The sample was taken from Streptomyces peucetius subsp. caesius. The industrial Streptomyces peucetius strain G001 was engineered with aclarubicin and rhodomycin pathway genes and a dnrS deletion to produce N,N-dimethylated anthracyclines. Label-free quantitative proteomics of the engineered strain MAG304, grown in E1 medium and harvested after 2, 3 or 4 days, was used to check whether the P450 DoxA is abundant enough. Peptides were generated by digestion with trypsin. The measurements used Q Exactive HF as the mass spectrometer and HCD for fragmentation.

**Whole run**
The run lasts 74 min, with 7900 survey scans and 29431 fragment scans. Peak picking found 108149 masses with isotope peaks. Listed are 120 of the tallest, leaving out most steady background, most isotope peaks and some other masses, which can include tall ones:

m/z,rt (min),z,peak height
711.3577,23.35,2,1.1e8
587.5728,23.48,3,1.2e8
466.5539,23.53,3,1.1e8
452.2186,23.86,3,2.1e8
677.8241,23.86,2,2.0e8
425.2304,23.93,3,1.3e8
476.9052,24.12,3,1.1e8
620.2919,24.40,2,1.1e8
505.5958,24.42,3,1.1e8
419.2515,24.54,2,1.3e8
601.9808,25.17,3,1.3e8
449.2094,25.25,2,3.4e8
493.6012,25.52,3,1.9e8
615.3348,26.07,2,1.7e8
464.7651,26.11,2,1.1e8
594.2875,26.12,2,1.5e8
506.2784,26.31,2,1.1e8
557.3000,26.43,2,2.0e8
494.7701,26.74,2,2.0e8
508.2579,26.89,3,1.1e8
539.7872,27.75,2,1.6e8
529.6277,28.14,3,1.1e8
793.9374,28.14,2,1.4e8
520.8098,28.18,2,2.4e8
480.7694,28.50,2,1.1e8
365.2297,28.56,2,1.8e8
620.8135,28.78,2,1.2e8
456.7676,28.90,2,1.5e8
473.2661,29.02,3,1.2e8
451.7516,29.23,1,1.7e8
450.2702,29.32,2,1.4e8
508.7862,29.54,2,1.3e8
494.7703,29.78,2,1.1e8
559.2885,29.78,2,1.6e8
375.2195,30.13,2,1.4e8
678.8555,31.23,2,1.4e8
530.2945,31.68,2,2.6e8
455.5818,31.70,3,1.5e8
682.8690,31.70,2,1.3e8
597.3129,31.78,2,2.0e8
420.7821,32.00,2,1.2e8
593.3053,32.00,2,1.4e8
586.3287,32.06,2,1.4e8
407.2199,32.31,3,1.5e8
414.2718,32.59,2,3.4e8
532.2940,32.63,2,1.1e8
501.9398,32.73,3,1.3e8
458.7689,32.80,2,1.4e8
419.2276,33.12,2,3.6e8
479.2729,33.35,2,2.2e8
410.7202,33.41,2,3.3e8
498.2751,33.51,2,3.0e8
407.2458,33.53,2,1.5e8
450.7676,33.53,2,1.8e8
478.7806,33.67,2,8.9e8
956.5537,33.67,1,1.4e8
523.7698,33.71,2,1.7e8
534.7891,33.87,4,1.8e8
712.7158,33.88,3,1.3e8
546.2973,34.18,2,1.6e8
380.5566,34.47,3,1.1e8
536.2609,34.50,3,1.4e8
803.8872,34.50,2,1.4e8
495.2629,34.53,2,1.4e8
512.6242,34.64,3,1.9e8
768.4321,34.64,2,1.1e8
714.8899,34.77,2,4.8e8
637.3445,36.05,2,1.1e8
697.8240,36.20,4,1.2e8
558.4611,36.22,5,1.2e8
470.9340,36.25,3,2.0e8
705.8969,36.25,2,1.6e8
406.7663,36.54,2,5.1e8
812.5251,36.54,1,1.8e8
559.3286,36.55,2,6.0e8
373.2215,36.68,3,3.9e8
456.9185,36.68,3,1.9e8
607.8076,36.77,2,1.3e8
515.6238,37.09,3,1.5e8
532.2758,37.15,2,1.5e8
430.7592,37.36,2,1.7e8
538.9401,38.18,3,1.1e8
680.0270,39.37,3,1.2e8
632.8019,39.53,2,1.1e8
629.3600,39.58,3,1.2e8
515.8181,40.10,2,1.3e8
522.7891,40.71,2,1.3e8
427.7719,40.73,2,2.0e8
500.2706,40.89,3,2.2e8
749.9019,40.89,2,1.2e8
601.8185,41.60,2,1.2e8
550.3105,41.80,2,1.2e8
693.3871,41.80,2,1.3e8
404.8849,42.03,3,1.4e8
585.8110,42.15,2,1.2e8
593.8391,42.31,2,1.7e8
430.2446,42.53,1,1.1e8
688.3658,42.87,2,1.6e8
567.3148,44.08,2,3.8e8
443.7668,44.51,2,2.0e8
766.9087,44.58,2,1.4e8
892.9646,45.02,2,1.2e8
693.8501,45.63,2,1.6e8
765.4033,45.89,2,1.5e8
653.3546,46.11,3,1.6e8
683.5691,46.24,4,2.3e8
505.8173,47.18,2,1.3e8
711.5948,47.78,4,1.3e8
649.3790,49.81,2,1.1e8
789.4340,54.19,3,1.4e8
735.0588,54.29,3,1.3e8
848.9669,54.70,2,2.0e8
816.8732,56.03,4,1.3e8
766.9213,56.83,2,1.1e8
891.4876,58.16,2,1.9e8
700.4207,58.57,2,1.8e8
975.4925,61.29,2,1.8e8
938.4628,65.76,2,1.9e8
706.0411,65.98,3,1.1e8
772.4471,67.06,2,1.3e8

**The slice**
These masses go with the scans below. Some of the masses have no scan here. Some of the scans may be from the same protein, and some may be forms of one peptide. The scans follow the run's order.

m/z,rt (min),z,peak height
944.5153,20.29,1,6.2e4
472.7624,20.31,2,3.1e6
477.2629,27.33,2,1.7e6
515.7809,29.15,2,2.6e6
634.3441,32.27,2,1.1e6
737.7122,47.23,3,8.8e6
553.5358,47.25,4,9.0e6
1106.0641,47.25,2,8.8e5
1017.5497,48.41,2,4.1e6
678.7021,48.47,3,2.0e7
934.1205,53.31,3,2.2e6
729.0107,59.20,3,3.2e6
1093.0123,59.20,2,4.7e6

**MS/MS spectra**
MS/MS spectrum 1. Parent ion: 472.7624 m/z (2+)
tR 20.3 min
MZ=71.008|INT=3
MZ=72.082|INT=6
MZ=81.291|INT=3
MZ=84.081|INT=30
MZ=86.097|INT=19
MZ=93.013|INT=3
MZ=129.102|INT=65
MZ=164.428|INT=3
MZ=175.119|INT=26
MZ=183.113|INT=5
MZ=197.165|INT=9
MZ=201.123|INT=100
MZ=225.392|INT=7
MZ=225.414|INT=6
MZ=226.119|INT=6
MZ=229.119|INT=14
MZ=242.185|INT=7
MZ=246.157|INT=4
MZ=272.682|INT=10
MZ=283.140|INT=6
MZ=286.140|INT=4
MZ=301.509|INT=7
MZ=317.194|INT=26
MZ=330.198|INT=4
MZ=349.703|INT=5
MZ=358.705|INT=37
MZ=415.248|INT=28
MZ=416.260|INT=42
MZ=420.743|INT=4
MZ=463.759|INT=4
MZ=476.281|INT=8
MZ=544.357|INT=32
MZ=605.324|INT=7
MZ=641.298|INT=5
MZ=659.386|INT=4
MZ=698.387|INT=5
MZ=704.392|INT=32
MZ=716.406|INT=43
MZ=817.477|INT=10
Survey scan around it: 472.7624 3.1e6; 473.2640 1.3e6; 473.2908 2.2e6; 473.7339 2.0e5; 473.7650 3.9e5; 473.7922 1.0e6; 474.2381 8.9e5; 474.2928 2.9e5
Assignment: DLGDKVAAR
Estimated probability: 99%
Lower-ranked matches: n/a
From: biotin carboxylase (OGH68_23045, A0ABY6IAS3)
Fragment annotation:
  72.08 Imm-V
  84.08 Imm-K-NH3
  86.10 Imm-L/I
  175.12 y1
  201.12 a2
  229.12 b2
  246.16 y2
  272.68 y5++
  286.14 b3
  317.19 y3
  330.20 y6++
  349.70 y7-H2O++
  358.71 y7++
  415.25 y8++
  416.26 y4
  463.76 parent-H2O++
  544.36 y5
  659.39 y6
  716.41 y7
Probable co-eluting peptide: KIVETVTR, 2+, precursor 473.29. Ions: b2 242.19, y4 476.28, y5 605.32, y6 704.39, y7 817.48

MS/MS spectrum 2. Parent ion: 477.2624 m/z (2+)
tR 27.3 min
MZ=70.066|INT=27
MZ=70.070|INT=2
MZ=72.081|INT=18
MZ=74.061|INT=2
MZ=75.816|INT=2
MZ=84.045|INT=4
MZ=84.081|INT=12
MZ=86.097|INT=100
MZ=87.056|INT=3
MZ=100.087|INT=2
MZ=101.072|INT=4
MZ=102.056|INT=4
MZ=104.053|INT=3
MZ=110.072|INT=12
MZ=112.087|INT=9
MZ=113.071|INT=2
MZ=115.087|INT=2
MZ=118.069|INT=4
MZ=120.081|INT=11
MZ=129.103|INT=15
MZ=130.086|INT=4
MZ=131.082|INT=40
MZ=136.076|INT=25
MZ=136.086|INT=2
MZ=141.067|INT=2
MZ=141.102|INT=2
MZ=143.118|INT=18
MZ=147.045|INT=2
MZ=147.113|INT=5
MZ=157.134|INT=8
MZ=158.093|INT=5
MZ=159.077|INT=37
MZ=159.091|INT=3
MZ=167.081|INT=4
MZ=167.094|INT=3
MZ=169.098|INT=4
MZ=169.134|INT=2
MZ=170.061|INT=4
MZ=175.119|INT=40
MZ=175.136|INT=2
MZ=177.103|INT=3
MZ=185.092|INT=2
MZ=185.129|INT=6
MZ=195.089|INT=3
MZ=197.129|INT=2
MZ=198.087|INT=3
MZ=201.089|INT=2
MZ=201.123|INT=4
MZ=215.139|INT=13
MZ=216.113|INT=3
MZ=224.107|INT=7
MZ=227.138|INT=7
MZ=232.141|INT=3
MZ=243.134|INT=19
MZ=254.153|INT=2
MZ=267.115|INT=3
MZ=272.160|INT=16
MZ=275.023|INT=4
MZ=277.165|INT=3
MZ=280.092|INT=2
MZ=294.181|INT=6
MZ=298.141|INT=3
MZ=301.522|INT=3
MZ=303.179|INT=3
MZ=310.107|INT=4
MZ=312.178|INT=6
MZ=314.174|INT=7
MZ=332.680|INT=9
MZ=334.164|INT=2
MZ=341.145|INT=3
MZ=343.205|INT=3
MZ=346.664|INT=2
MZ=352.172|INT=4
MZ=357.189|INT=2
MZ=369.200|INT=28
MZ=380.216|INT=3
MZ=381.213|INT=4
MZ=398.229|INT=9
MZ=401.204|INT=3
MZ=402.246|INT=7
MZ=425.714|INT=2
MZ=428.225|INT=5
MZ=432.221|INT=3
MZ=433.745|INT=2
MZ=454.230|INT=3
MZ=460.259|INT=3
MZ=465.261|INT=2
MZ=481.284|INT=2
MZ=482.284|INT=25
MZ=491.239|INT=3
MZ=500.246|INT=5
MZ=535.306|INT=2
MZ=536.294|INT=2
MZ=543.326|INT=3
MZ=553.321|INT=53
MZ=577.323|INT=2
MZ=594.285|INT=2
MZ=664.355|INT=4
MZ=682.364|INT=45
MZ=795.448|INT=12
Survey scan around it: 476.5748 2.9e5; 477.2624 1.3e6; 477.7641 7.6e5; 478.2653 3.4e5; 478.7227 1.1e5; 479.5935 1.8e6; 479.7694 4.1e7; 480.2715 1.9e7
Assignment: SALEALGHR
Estimated probability: 99%
Lower-ranked matches: n/a
Fragment annotation:
  84.05 Imm-E-H2O
  86.10 Imm-L/I
  102.06 Imm-E
  110.07 Imm-H
  112.09 Imm-R-NH3
  131.08 a2
  141.07 b2-H2O
  157.13 internal-AL-CO
  158.09 y1-NH3
  159.08 b2
  167.09 internal-GH-CO
  175.12 y1
  185.13 internal-AL
  195.09 internal-GH
  201.09 internal-EA
  215.14 internal-LE-CO
  243.13 internal-LE
  254.15 b3-H2O
  272.16 b3
  277.17 y5++
  312.18 y2
  332.68 y6-H2O++
  352.17 y3-NH3
  369.20 y3
  398.23 y7++
  401.20 b4
  433.75 y8++
  454.23 b5-H2O
  465.26 y4-NH3
  482.28 y4
  536.29 y5-NH3
  553.32 y5
  664.36 y6-H2O
  682.36 y6
  795.45 y7

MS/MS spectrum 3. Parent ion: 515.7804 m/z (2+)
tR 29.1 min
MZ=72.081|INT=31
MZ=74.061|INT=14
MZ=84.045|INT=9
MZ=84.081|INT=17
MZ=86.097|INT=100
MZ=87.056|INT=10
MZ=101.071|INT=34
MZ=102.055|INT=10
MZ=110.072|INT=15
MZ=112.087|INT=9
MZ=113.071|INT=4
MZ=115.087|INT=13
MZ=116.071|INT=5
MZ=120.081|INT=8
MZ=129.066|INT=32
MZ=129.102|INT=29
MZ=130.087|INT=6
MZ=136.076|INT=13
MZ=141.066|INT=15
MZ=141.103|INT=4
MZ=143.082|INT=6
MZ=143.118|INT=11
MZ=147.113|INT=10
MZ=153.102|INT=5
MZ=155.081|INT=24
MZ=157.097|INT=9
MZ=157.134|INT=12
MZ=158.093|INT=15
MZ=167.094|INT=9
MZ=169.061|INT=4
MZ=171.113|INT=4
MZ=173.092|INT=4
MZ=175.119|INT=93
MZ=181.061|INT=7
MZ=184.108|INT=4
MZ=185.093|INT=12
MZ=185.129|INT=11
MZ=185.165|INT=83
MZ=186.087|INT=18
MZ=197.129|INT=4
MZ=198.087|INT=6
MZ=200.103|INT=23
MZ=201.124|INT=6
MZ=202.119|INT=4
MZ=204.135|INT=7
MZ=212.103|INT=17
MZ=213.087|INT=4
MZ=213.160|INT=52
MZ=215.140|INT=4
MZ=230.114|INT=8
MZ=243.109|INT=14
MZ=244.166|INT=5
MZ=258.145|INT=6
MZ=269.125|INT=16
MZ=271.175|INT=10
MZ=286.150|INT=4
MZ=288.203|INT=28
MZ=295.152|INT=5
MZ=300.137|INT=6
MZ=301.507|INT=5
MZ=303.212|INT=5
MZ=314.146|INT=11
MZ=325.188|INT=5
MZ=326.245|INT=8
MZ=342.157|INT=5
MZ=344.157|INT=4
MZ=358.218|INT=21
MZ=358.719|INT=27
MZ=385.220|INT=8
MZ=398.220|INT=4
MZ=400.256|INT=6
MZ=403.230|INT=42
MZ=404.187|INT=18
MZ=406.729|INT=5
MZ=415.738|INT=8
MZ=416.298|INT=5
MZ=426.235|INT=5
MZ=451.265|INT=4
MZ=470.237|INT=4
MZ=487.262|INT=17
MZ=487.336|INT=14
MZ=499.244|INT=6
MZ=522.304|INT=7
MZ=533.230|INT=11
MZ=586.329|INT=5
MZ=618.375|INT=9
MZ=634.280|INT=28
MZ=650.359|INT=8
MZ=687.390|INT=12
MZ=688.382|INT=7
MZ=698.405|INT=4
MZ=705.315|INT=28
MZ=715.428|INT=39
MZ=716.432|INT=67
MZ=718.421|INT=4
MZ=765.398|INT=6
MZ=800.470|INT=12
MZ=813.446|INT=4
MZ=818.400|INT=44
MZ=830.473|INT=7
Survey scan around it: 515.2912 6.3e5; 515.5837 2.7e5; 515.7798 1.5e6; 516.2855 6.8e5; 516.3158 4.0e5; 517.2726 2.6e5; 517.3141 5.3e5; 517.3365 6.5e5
Assignment: LVLATEGGDR
Estimated probability: 99%
Lower-ranked matches: n/a
Fragment annotation:
  72.08 Imm-V
  74.06 Imm-T
  84.05 Imm-E-H2O
  86.10 Imm-L/I
  102.06 Imm-E
  112.09 Imm-R-NH3
  158.09 y1-NH3
  175.12 y1
  185.17 a2
  213.16 b2
  326.25 b3
  344.16 y7-H2O++
  404.19 y4
  533.23 y5
  634.28 y6
  705.32 y7
  818.40 y8

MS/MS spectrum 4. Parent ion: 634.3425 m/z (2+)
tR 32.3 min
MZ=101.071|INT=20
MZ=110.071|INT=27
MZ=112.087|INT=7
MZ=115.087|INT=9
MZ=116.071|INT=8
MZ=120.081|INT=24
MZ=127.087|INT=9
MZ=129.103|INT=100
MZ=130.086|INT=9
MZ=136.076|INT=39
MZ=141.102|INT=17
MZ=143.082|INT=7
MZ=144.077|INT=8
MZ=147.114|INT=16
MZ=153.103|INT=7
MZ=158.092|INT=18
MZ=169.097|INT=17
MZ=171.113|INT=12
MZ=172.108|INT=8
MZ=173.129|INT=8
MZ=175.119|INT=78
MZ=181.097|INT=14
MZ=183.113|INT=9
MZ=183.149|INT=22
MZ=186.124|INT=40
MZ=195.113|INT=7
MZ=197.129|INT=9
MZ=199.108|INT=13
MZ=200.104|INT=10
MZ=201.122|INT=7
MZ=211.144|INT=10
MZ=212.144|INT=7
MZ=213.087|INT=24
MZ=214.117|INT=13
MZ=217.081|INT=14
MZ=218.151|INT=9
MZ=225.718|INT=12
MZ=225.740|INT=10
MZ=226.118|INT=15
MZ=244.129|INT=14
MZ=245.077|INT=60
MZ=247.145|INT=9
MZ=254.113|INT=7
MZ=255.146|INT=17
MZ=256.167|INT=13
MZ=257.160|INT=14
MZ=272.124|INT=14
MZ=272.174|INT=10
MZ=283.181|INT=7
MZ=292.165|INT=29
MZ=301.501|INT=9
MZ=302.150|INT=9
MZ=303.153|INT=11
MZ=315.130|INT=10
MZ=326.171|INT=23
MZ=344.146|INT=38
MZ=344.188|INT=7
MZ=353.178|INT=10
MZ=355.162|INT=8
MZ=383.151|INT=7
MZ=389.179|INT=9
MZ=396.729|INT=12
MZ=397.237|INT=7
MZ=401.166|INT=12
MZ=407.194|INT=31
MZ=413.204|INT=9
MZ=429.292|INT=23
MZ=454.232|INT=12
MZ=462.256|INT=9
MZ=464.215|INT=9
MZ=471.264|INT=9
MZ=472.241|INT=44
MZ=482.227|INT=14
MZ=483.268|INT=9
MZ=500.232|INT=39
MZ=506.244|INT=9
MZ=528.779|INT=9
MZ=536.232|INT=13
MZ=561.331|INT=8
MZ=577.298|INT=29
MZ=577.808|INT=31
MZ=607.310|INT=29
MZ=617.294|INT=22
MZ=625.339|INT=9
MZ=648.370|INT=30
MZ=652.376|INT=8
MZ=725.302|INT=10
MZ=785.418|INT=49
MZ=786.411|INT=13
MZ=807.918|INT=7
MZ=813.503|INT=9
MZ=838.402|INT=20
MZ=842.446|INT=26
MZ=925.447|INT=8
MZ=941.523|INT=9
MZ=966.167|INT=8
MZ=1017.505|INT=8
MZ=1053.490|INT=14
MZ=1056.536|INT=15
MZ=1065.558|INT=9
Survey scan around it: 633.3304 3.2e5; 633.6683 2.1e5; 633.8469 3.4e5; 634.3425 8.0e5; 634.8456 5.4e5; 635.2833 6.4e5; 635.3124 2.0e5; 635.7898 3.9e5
Assignment: LPDVGHSLATTR isolated at M+1
Estimated probability: 90%
Lower-ranked matches: n/a
Fragment annotation:
  110.07 Imm-H
  112.09 Imm-R-NH3
  158.09 y1-NH3
  175.12 y1
  183.15 a2
  211.14 b2
  272.12 internal-DVG
  326.17 b3
  462.26 y9-H2O++
  471.26 y9++
  528.78 y10++
  561.33 y5
  577.30 y11++
  625.34 parent-NH3++
  648.37 y6
  785.42 y7
  842.45 y8
  941.52 y9
  1056.54 y10

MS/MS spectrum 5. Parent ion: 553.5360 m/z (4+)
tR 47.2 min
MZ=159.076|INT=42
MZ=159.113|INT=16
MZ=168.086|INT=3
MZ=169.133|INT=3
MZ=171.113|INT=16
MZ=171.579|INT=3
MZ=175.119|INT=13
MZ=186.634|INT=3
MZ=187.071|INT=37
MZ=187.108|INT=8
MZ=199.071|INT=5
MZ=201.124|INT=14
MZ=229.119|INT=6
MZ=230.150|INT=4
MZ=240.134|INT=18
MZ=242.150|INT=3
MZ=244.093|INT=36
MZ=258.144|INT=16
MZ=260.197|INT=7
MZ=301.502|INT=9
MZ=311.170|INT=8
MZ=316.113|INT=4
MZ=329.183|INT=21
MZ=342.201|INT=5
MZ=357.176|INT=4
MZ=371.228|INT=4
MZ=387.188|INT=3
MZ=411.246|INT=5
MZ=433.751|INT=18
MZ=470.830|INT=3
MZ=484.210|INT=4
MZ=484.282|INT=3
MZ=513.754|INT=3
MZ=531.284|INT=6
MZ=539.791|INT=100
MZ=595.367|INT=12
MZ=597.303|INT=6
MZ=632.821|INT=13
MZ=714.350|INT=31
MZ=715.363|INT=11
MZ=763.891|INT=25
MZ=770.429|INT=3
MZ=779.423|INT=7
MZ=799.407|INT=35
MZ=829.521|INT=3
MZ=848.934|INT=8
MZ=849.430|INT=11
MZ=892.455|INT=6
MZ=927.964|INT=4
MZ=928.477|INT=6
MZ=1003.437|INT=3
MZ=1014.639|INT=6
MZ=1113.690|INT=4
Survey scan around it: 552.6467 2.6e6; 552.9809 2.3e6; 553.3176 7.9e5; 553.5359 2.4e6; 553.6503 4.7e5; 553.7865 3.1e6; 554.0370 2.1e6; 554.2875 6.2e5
Assignment: DAGIASVAVYADPDRDALHVR
Estimated probability: 99%
Lower-ranked matches: n/a
From: biotin carboxylase (OGH68_23045, A0ABY6IAS3)
Fragment annotation:
  159.08 a2
  159.11 internal-SV-CO
  171.11 internal-GI
  175.12 y1
  187.07 b2
  187.11 internal-SV
  240.13 internal-ASV-H2O
  242.15 internal-AGI
  244.09 b3
  258.14 internal-ASV
  329.18 a4
  357.18 b4
  371.23 internal-IASV
  411.25 y3
  433.75 y7++
  539.79 y9++
  595.37 y5
  597.30 y10++
  632.82 y11++
  714.35 y12++
  763.89 y13++
  799.41 y14++
  848.93 y15++
  849.43 y15++ iso1
  892.46 y16++

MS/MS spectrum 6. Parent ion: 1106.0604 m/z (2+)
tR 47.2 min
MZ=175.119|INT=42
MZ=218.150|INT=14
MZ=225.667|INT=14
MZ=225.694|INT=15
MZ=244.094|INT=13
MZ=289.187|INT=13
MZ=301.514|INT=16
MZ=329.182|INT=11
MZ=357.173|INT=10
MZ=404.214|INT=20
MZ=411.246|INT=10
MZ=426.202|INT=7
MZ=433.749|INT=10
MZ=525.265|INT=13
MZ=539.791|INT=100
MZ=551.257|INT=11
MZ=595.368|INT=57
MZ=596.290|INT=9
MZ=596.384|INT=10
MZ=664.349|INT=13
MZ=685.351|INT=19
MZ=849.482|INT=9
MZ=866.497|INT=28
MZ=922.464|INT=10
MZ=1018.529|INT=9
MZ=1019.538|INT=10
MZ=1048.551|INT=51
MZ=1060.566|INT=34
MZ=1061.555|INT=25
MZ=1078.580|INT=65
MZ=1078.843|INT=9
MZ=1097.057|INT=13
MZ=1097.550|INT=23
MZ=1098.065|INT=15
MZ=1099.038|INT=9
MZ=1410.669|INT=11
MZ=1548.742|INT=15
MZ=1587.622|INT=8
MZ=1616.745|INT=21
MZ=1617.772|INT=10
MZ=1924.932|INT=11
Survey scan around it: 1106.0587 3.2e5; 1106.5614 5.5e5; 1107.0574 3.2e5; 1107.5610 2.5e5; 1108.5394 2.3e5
The same neutral mass as scan 5, at another charge and at about the same time. The peaks in common include that scan's b3, b4, y1, y3 and y5.
Assignment: DAGIASVAVYADPDRDALHVR
Estimated probability: 99%
Lower-ranked matches: n/a
From: biotin carboxylase (OGH68_23045, A0ABY6IAS3)
Fragment annotation:
  175.12 y1
  244.09 b3
  329.18 a4
  357.17 b4
  411.25 y3
  595.37 y5
  685.35 b8
  849.48 y7-NH3
  866.50 y7
  1018.53 b11
  1019.54 b11 iso1
  1048.55 y20++
  1060.57 y9-H2O
  1061.56 y9-NH3
  1078.58 y9
  1097.06 parent-H2O++
  1097.55 parent-NH3++
  1410.67 y12-NH3
  1616.75 b16

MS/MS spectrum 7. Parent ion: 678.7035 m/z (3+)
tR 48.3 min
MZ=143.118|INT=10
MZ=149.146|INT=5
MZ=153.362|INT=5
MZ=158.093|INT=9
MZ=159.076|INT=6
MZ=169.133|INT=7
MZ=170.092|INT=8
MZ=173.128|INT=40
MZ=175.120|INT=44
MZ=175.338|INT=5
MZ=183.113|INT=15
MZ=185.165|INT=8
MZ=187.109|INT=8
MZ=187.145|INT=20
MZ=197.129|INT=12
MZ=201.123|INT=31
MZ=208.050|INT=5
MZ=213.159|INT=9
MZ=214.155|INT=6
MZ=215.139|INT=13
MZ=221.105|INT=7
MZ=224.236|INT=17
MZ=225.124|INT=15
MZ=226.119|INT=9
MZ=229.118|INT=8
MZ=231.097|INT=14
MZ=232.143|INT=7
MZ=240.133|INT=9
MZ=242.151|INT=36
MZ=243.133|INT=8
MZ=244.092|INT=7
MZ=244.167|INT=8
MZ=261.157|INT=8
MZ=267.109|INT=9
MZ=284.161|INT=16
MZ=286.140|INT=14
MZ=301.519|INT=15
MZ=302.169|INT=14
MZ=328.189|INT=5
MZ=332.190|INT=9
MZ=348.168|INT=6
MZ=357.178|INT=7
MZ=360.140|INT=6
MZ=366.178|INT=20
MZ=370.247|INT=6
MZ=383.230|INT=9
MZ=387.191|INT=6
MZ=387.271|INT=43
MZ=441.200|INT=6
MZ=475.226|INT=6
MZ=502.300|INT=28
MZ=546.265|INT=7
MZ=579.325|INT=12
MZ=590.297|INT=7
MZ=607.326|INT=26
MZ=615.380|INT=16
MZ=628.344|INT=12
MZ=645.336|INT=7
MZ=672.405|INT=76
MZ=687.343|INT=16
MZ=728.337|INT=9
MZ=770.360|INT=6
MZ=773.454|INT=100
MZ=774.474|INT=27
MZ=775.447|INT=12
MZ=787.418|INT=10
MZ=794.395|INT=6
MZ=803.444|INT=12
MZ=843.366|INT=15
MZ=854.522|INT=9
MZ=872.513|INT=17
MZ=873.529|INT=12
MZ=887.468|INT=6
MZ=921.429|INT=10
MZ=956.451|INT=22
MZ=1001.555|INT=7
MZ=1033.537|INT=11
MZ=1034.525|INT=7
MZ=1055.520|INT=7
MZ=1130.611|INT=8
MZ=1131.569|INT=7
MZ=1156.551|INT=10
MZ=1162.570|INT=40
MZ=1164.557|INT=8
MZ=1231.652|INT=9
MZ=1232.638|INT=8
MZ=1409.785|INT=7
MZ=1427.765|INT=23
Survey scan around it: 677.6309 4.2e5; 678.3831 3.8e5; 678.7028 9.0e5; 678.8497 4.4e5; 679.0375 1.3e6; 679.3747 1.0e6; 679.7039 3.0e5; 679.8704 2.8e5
Assignment: LQVEHPVTEEVTGIDLVR
Estimated probability: 99%
Lower-ranked matches: n/a
From: biotin carboxylase (OGH68_23045, A0ABY6IAS3)
Fragment annotation:
  158.09 y1-NH3
  159.08 internal-TG
  169.13 internal-PV-CO
  173.13 internal-VT-CO
  175.12 y1
  183.11 internal-VT-H2O
  185.17 internal-LV-CO
  197.13 internal-PV
  201.12 internal-VT
  213.16 internal-LV
  214.16 a2
  225.12 b2-NH3
  229.12 internal-VE
  231.10 internal-TE
  242.15 b2
  267.11 internal-EH
  286.14 internal-GID
  328.19 y6-NH3++
  348.17 internal-VEH-H2O
  357.18 internal-QVE
  360.14 internal-TEE
  366.18 internal-VEH
  370.25 y3-NH3
  387.19 internal-EVTG
  387.27 y3
  502.30 y4
  579.33 a5
  590.30 b5-NH3
  607.33 b5
  615.38 y5
  672.41 y6
  687.34 b6-NH3
  773.45 y7
  775.45 a7
  803.44 b7
  854.52 y8-H2O
  872.51 y8
  887.47 b8-NH3
  1001.56 y9
  1033.54 b9
  1130.61 y10
  1162.57 b10
  1231.65 y11
  1409.79 y13-H2O
  1427.77 y13

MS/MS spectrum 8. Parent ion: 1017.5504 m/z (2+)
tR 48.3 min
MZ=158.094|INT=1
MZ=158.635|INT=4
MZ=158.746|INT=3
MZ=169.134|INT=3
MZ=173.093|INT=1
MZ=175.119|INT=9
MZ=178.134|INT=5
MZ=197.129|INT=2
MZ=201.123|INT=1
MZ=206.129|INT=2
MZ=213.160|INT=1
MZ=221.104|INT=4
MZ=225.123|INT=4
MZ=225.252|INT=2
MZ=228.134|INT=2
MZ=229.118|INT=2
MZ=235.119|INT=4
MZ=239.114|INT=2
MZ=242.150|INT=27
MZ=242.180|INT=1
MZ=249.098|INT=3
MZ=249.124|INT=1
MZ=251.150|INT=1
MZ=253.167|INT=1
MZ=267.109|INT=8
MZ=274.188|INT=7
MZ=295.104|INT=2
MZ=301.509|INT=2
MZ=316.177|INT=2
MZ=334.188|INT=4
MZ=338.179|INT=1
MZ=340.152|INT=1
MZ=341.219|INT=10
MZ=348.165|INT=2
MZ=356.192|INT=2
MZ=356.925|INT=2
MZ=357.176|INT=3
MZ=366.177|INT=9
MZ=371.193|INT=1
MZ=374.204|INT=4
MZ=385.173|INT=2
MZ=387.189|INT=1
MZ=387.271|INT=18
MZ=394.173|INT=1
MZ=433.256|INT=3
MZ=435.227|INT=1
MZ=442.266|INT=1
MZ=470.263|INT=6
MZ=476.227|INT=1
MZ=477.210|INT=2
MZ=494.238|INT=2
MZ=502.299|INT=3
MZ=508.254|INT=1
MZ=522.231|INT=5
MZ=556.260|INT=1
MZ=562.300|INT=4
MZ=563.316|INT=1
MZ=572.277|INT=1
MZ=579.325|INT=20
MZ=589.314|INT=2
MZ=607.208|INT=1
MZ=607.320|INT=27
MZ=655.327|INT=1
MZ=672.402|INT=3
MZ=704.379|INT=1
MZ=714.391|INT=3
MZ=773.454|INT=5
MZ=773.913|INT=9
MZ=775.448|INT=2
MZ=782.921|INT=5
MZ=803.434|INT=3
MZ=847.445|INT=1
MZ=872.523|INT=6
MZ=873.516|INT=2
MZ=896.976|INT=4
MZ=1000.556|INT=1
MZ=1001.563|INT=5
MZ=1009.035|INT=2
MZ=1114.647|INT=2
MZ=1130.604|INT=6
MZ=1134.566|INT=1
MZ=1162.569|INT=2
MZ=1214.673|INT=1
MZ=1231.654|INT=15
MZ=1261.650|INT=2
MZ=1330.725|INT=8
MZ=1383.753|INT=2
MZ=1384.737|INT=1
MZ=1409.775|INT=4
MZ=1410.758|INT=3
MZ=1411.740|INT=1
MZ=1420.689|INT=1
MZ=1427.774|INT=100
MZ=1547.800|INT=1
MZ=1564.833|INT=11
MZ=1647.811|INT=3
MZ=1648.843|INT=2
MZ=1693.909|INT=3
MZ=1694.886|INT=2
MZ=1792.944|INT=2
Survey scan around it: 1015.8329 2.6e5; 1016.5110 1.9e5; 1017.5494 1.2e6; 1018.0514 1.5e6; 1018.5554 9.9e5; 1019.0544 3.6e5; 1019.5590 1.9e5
The same neutral mass as scan 7, at another charge and at about the same time. The peaks in common include that scan's y4, y6, y7, y8, y9, y10, y11 and y13.
Assignment: LQVEHPVTEEVTGIDLVR
Estimated probability: 99%
Lower-ranked matches: n/a
From: biotin carboxylase (OGH68_23045, A0ABY6IAS3)
Fragment annotation:
  158.09 y1-NH3
  169.13 internal-PV-CO
  175.12 y1
  197.13 internal-PV
  201.12 internal-VT
  213.16 internal-LV
  225.12 b2-NH3
  228.13 internal-QV
  229.12 internal-VE
  235.12 internal-HP
  239.11 internal-EH-CO
  242.15 b2
  249.10 internal-EH-H2O
  267.11 internal-EH
  274.19 y2
  334.19 internal-HPV
  341.22 b3
  348.17 internal-VEH-H2O
  357.18 internal-QVE
  366.18 internal-VEH
  387.19 internal-EVTG
  387.27 y3
  442.27 a4
  470.26 b4
  494.24 internal-QVEH
  502.30 y4
  556.26 internal-PVTEE
  579.33 a5
  589.31 b5-H2O
  607.32 b5
  655.33 internal-PVTEEV
  672.40 y6
  704.38 b6
  714.39 y13++
  773.45 y7
  773.91 y14-H2O++
  775.45 a7
  782.92 y14++
  803.43 b7
  847.45 y15++
  872.52 y8
  896.98 y16++
  1001.56 y9
  1009.04 parent-NH3++
  1130.60 y10
  1162.57 b10
  1231.65 y11
  1261.65 b11
  1330.73 y12
  1409.78 y13-H2O
  1410.76 y13-NH3
  1427.77 y13
  1547.80 y14-NH3
  1564.83 y14
  1647.81 b15
  1792.94 y16

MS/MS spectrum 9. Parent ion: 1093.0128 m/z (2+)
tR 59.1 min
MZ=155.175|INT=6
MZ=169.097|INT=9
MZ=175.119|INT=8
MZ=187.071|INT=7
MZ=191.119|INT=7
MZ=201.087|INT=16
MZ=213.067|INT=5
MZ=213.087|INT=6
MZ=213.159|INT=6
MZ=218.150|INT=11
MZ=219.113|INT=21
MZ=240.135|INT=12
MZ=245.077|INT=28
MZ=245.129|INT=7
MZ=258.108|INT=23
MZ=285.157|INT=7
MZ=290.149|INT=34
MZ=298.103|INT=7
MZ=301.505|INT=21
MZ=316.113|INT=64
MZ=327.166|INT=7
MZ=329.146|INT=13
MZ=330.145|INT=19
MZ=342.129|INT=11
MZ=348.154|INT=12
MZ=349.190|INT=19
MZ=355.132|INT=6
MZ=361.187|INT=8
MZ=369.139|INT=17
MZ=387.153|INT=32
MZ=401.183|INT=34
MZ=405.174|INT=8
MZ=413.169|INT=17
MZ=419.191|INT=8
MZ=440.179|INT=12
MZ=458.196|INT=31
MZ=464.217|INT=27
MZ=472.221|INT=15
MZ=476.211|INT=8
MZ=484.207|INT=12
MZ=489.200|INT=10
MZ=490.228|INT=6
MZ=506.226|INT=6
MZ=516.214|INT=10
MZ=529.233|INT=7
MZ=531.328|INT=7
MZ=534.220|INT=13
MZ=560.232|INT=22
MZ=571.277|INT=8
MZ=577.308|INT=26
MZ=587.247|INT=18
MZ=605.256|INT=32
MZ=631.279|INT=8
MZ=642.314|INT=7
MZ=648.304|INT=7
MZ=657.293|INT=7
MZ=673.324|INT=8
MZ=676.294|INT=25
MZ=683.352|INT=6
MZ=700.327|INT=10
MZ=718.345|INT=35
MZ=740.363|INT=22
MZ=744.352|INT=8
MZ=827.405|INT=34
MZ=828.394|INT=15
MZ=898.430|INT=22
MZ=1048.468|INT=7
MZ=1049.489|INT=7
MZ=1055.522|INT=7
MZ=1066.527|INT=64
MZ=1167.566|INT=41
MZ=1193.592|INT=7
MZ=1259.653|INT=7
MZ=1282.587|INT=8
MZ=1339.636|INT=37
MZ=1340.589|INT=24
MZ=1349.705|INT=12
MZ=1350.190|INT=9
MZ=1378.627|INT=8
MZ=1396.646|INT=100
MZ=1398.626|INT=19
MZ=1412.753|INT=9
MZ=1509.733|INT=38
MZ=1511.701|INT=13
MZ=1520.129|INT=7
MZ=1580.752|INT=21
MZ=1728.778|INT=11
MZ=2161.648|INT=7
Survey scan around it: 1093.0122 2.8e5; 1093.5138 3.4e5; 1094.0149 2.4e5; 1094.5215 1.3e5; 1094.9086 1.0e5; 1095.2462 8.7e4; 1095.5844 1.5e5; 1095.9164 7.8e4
Assignment: AADEAFALGGDTPAASYLDMAK
Estimated probability: 99%
Lower-ranked matches: n/a
From: biotin carboxylase (OGH68_23045, A0ABY6IAS3)
Fragment annotation:
  169.10 internal-PA
  187.07 internal-AD
  191.12 internal-AF-CO
  201.09 internal-EA
  218.15 y2
  219.11 internal-AF
  240.14 internal-PAA
  245.08 internal-DE
  258.11 b3
  290.15 internal-AFA
  298.10 internal-ADE-H2O
  316.11 internal-ADE
  327.17 internal-PAAS
  330.15 internal-EAF-H2O
  348.15 internal-EAF
  349.19 y3
  369.14 b4-H2O
  387.15 b4
  419.19 internal-EAFA
  440.18 b5-H2O
  458.20 b5
  464.22 y4
  490.23 internal-PAASY
  577.31 y5
  587.25 b6-H2O
  605.26 b6
  676.29 b7
  740.36 y6
  827.41 y7
  828.39 b9-H2O
  898.43 y8
  1048.47 y21-H2O++
  1049.49 y10-NH3
  1066.53 y10
  1167.57 y11
  1282.59 y12
  1339.64 y13
  1340.59 b15-H2O
  1378.63 y14-H2O
  1396.65 y14
  1509.73 y15
  1580.75 y16

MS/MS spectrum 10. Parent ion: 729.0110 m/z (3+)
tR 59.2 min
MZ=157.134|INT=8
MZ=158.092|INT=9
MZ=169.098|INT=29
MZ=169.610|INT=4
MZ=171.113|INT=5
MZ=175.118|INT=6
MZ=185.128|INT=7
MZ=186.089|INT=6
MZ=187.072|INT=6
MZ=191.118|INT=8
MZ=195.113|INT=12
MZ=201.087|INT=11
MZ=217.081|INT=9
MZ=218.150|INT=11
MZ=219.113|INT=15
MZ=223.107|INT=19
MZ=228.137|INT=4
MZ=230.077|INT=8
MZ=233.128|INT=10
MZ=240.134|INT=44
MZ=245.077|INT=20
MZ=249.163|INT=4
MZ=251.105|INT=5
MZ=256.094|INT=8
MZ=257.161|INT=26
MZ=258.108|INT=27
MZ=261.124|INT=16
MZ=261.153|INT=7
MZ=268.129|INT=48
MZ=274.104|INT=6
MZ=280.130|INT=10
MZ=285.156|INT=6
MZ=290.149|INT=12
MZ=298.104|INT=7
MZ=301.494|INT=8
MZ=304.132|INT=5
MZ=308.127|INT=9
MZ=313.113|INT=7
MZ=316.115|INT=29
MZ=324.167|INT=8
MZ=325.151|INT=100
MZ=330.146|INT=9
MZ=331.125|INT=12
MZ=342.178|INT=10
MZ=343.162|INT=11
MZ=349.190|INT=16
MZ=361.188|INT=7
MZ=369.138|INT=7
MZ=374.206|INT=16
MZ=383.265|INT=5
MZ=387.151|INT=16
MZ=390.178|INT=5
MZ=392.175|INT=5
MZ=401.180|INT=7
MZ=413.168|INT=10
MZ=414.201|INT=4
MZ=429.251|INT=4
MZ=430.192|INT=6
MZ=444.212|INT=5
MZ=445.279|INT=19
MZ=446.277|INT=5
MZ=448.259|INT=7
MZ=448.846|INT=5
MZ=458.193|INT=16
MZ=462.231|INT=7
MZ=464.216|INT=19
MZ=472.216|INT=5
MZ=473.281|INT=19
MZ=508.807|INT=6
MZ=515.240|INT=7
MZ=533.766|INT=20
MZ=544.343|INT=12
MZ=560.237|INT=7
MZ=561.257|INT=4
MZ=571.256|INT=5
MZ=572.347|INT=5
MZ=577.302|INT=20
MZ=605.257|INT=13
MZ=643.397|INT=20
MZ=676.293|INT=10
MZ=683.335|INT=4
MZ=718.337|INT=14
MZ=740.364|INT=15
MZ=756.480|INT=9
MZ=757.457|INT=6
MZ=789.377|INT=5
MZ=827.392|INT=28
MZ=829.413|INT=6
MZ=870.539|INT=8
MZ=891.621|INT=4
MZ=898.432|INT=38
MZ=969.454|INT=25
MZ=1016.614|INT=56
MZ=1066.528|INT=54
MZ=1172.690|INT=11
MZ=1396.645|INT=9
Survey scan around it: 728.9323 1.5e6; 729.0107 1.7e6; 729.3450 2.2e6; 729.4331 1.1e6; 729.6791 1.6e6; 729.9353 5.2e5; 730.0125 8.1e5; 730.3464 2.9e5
The same neutral mass as scan 9, in a different charge state and at about the same time. The peaks in common include that scan's y3, y4, y5, y6, y7, y8, y10 and y14.
Assignment: AADEAFALGGDTPAASYLDMAK
Estimated probability: 99%
Lower-ranked matches: n/a
From: biotin carboxylase (OGH68_23045, A0ABY6IAS3)
Fragment annotation:
  218.15 y2
  230.08 internal-GGD
  240.13 internal-PAA
  256.09 internal-GDT-H2O
  258.11 b3
  274.10 internal-GDT
  290.15 internal-AFA
  298.10 internal-ADE-H2O
  316.12 internal-ADE
  331.13 internal-GGDT
  343.16 internal-LGGD
  349.19 y3
  369.14 b4-H2O
  387.15 b4
  414.20 y7++
  430.19 a5
  458.19 b5
  464.22 y4
  533.77 y10++
  577.30 y5
  605.26 b6
  676.29 b7
  740.36 y6
  789.38 b8
  827.39 y7
  898.43 y8
  1066.53 y10
  1396.65 y14

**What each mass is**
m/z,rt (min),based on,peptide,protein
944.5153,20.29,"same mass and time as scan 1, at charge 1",DLGDKVAAR,biotin carboxylase (A0ABY6IAS3)
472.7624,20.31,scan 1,DLGDKVAAR,biotin carboxylase (A0ABY6IAS3)
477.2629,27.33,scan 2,SALEALGHR,-
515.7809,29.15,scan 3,LVLATEGGDR,-
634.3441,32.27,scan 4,LPDVGHSLATTR isolated at M+1,-
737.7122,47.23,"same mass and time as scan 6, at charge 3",DAGIASVAVYADPDRDALHVR,biotin carboxylase (A0ABY6IAS3)
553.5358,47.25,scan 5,DAGIASVAVYADPDRDALHVR,biotin carboxylase (A0ABY6IAS3)
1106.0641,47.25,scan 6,DAGIASVAVYADPDRDALHVR,biotin carboxylase (A0ABY6IAS3)
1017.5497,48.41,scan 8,LQVEHPVTEEVTGIDLVR,biotin carboxylase (A0ABY6IAS3)
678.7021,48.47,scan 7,LQVEHPVTEEVTGIDLVR,biotin carboxylase (A0ABY6IAS3)
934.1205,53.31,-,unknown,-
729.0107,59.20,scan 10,AADEAFALGGDTPAASYLDMAK,biotin carboxylase (A0ABY6IAS3)
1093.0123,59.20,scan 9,AADEAFALGGDTPAASYLDMAK,biotin carboxylase (A0ABY6IAS3)

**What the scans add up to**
- Scans 1, 5, 6, 7, 8, 9 and 10: 4 peptides of biotin carboxylase (OGH68_23045, A0ABY6IAS3). These scans cover residues 22-64, 111-119 and 292-309 of its 583 residues.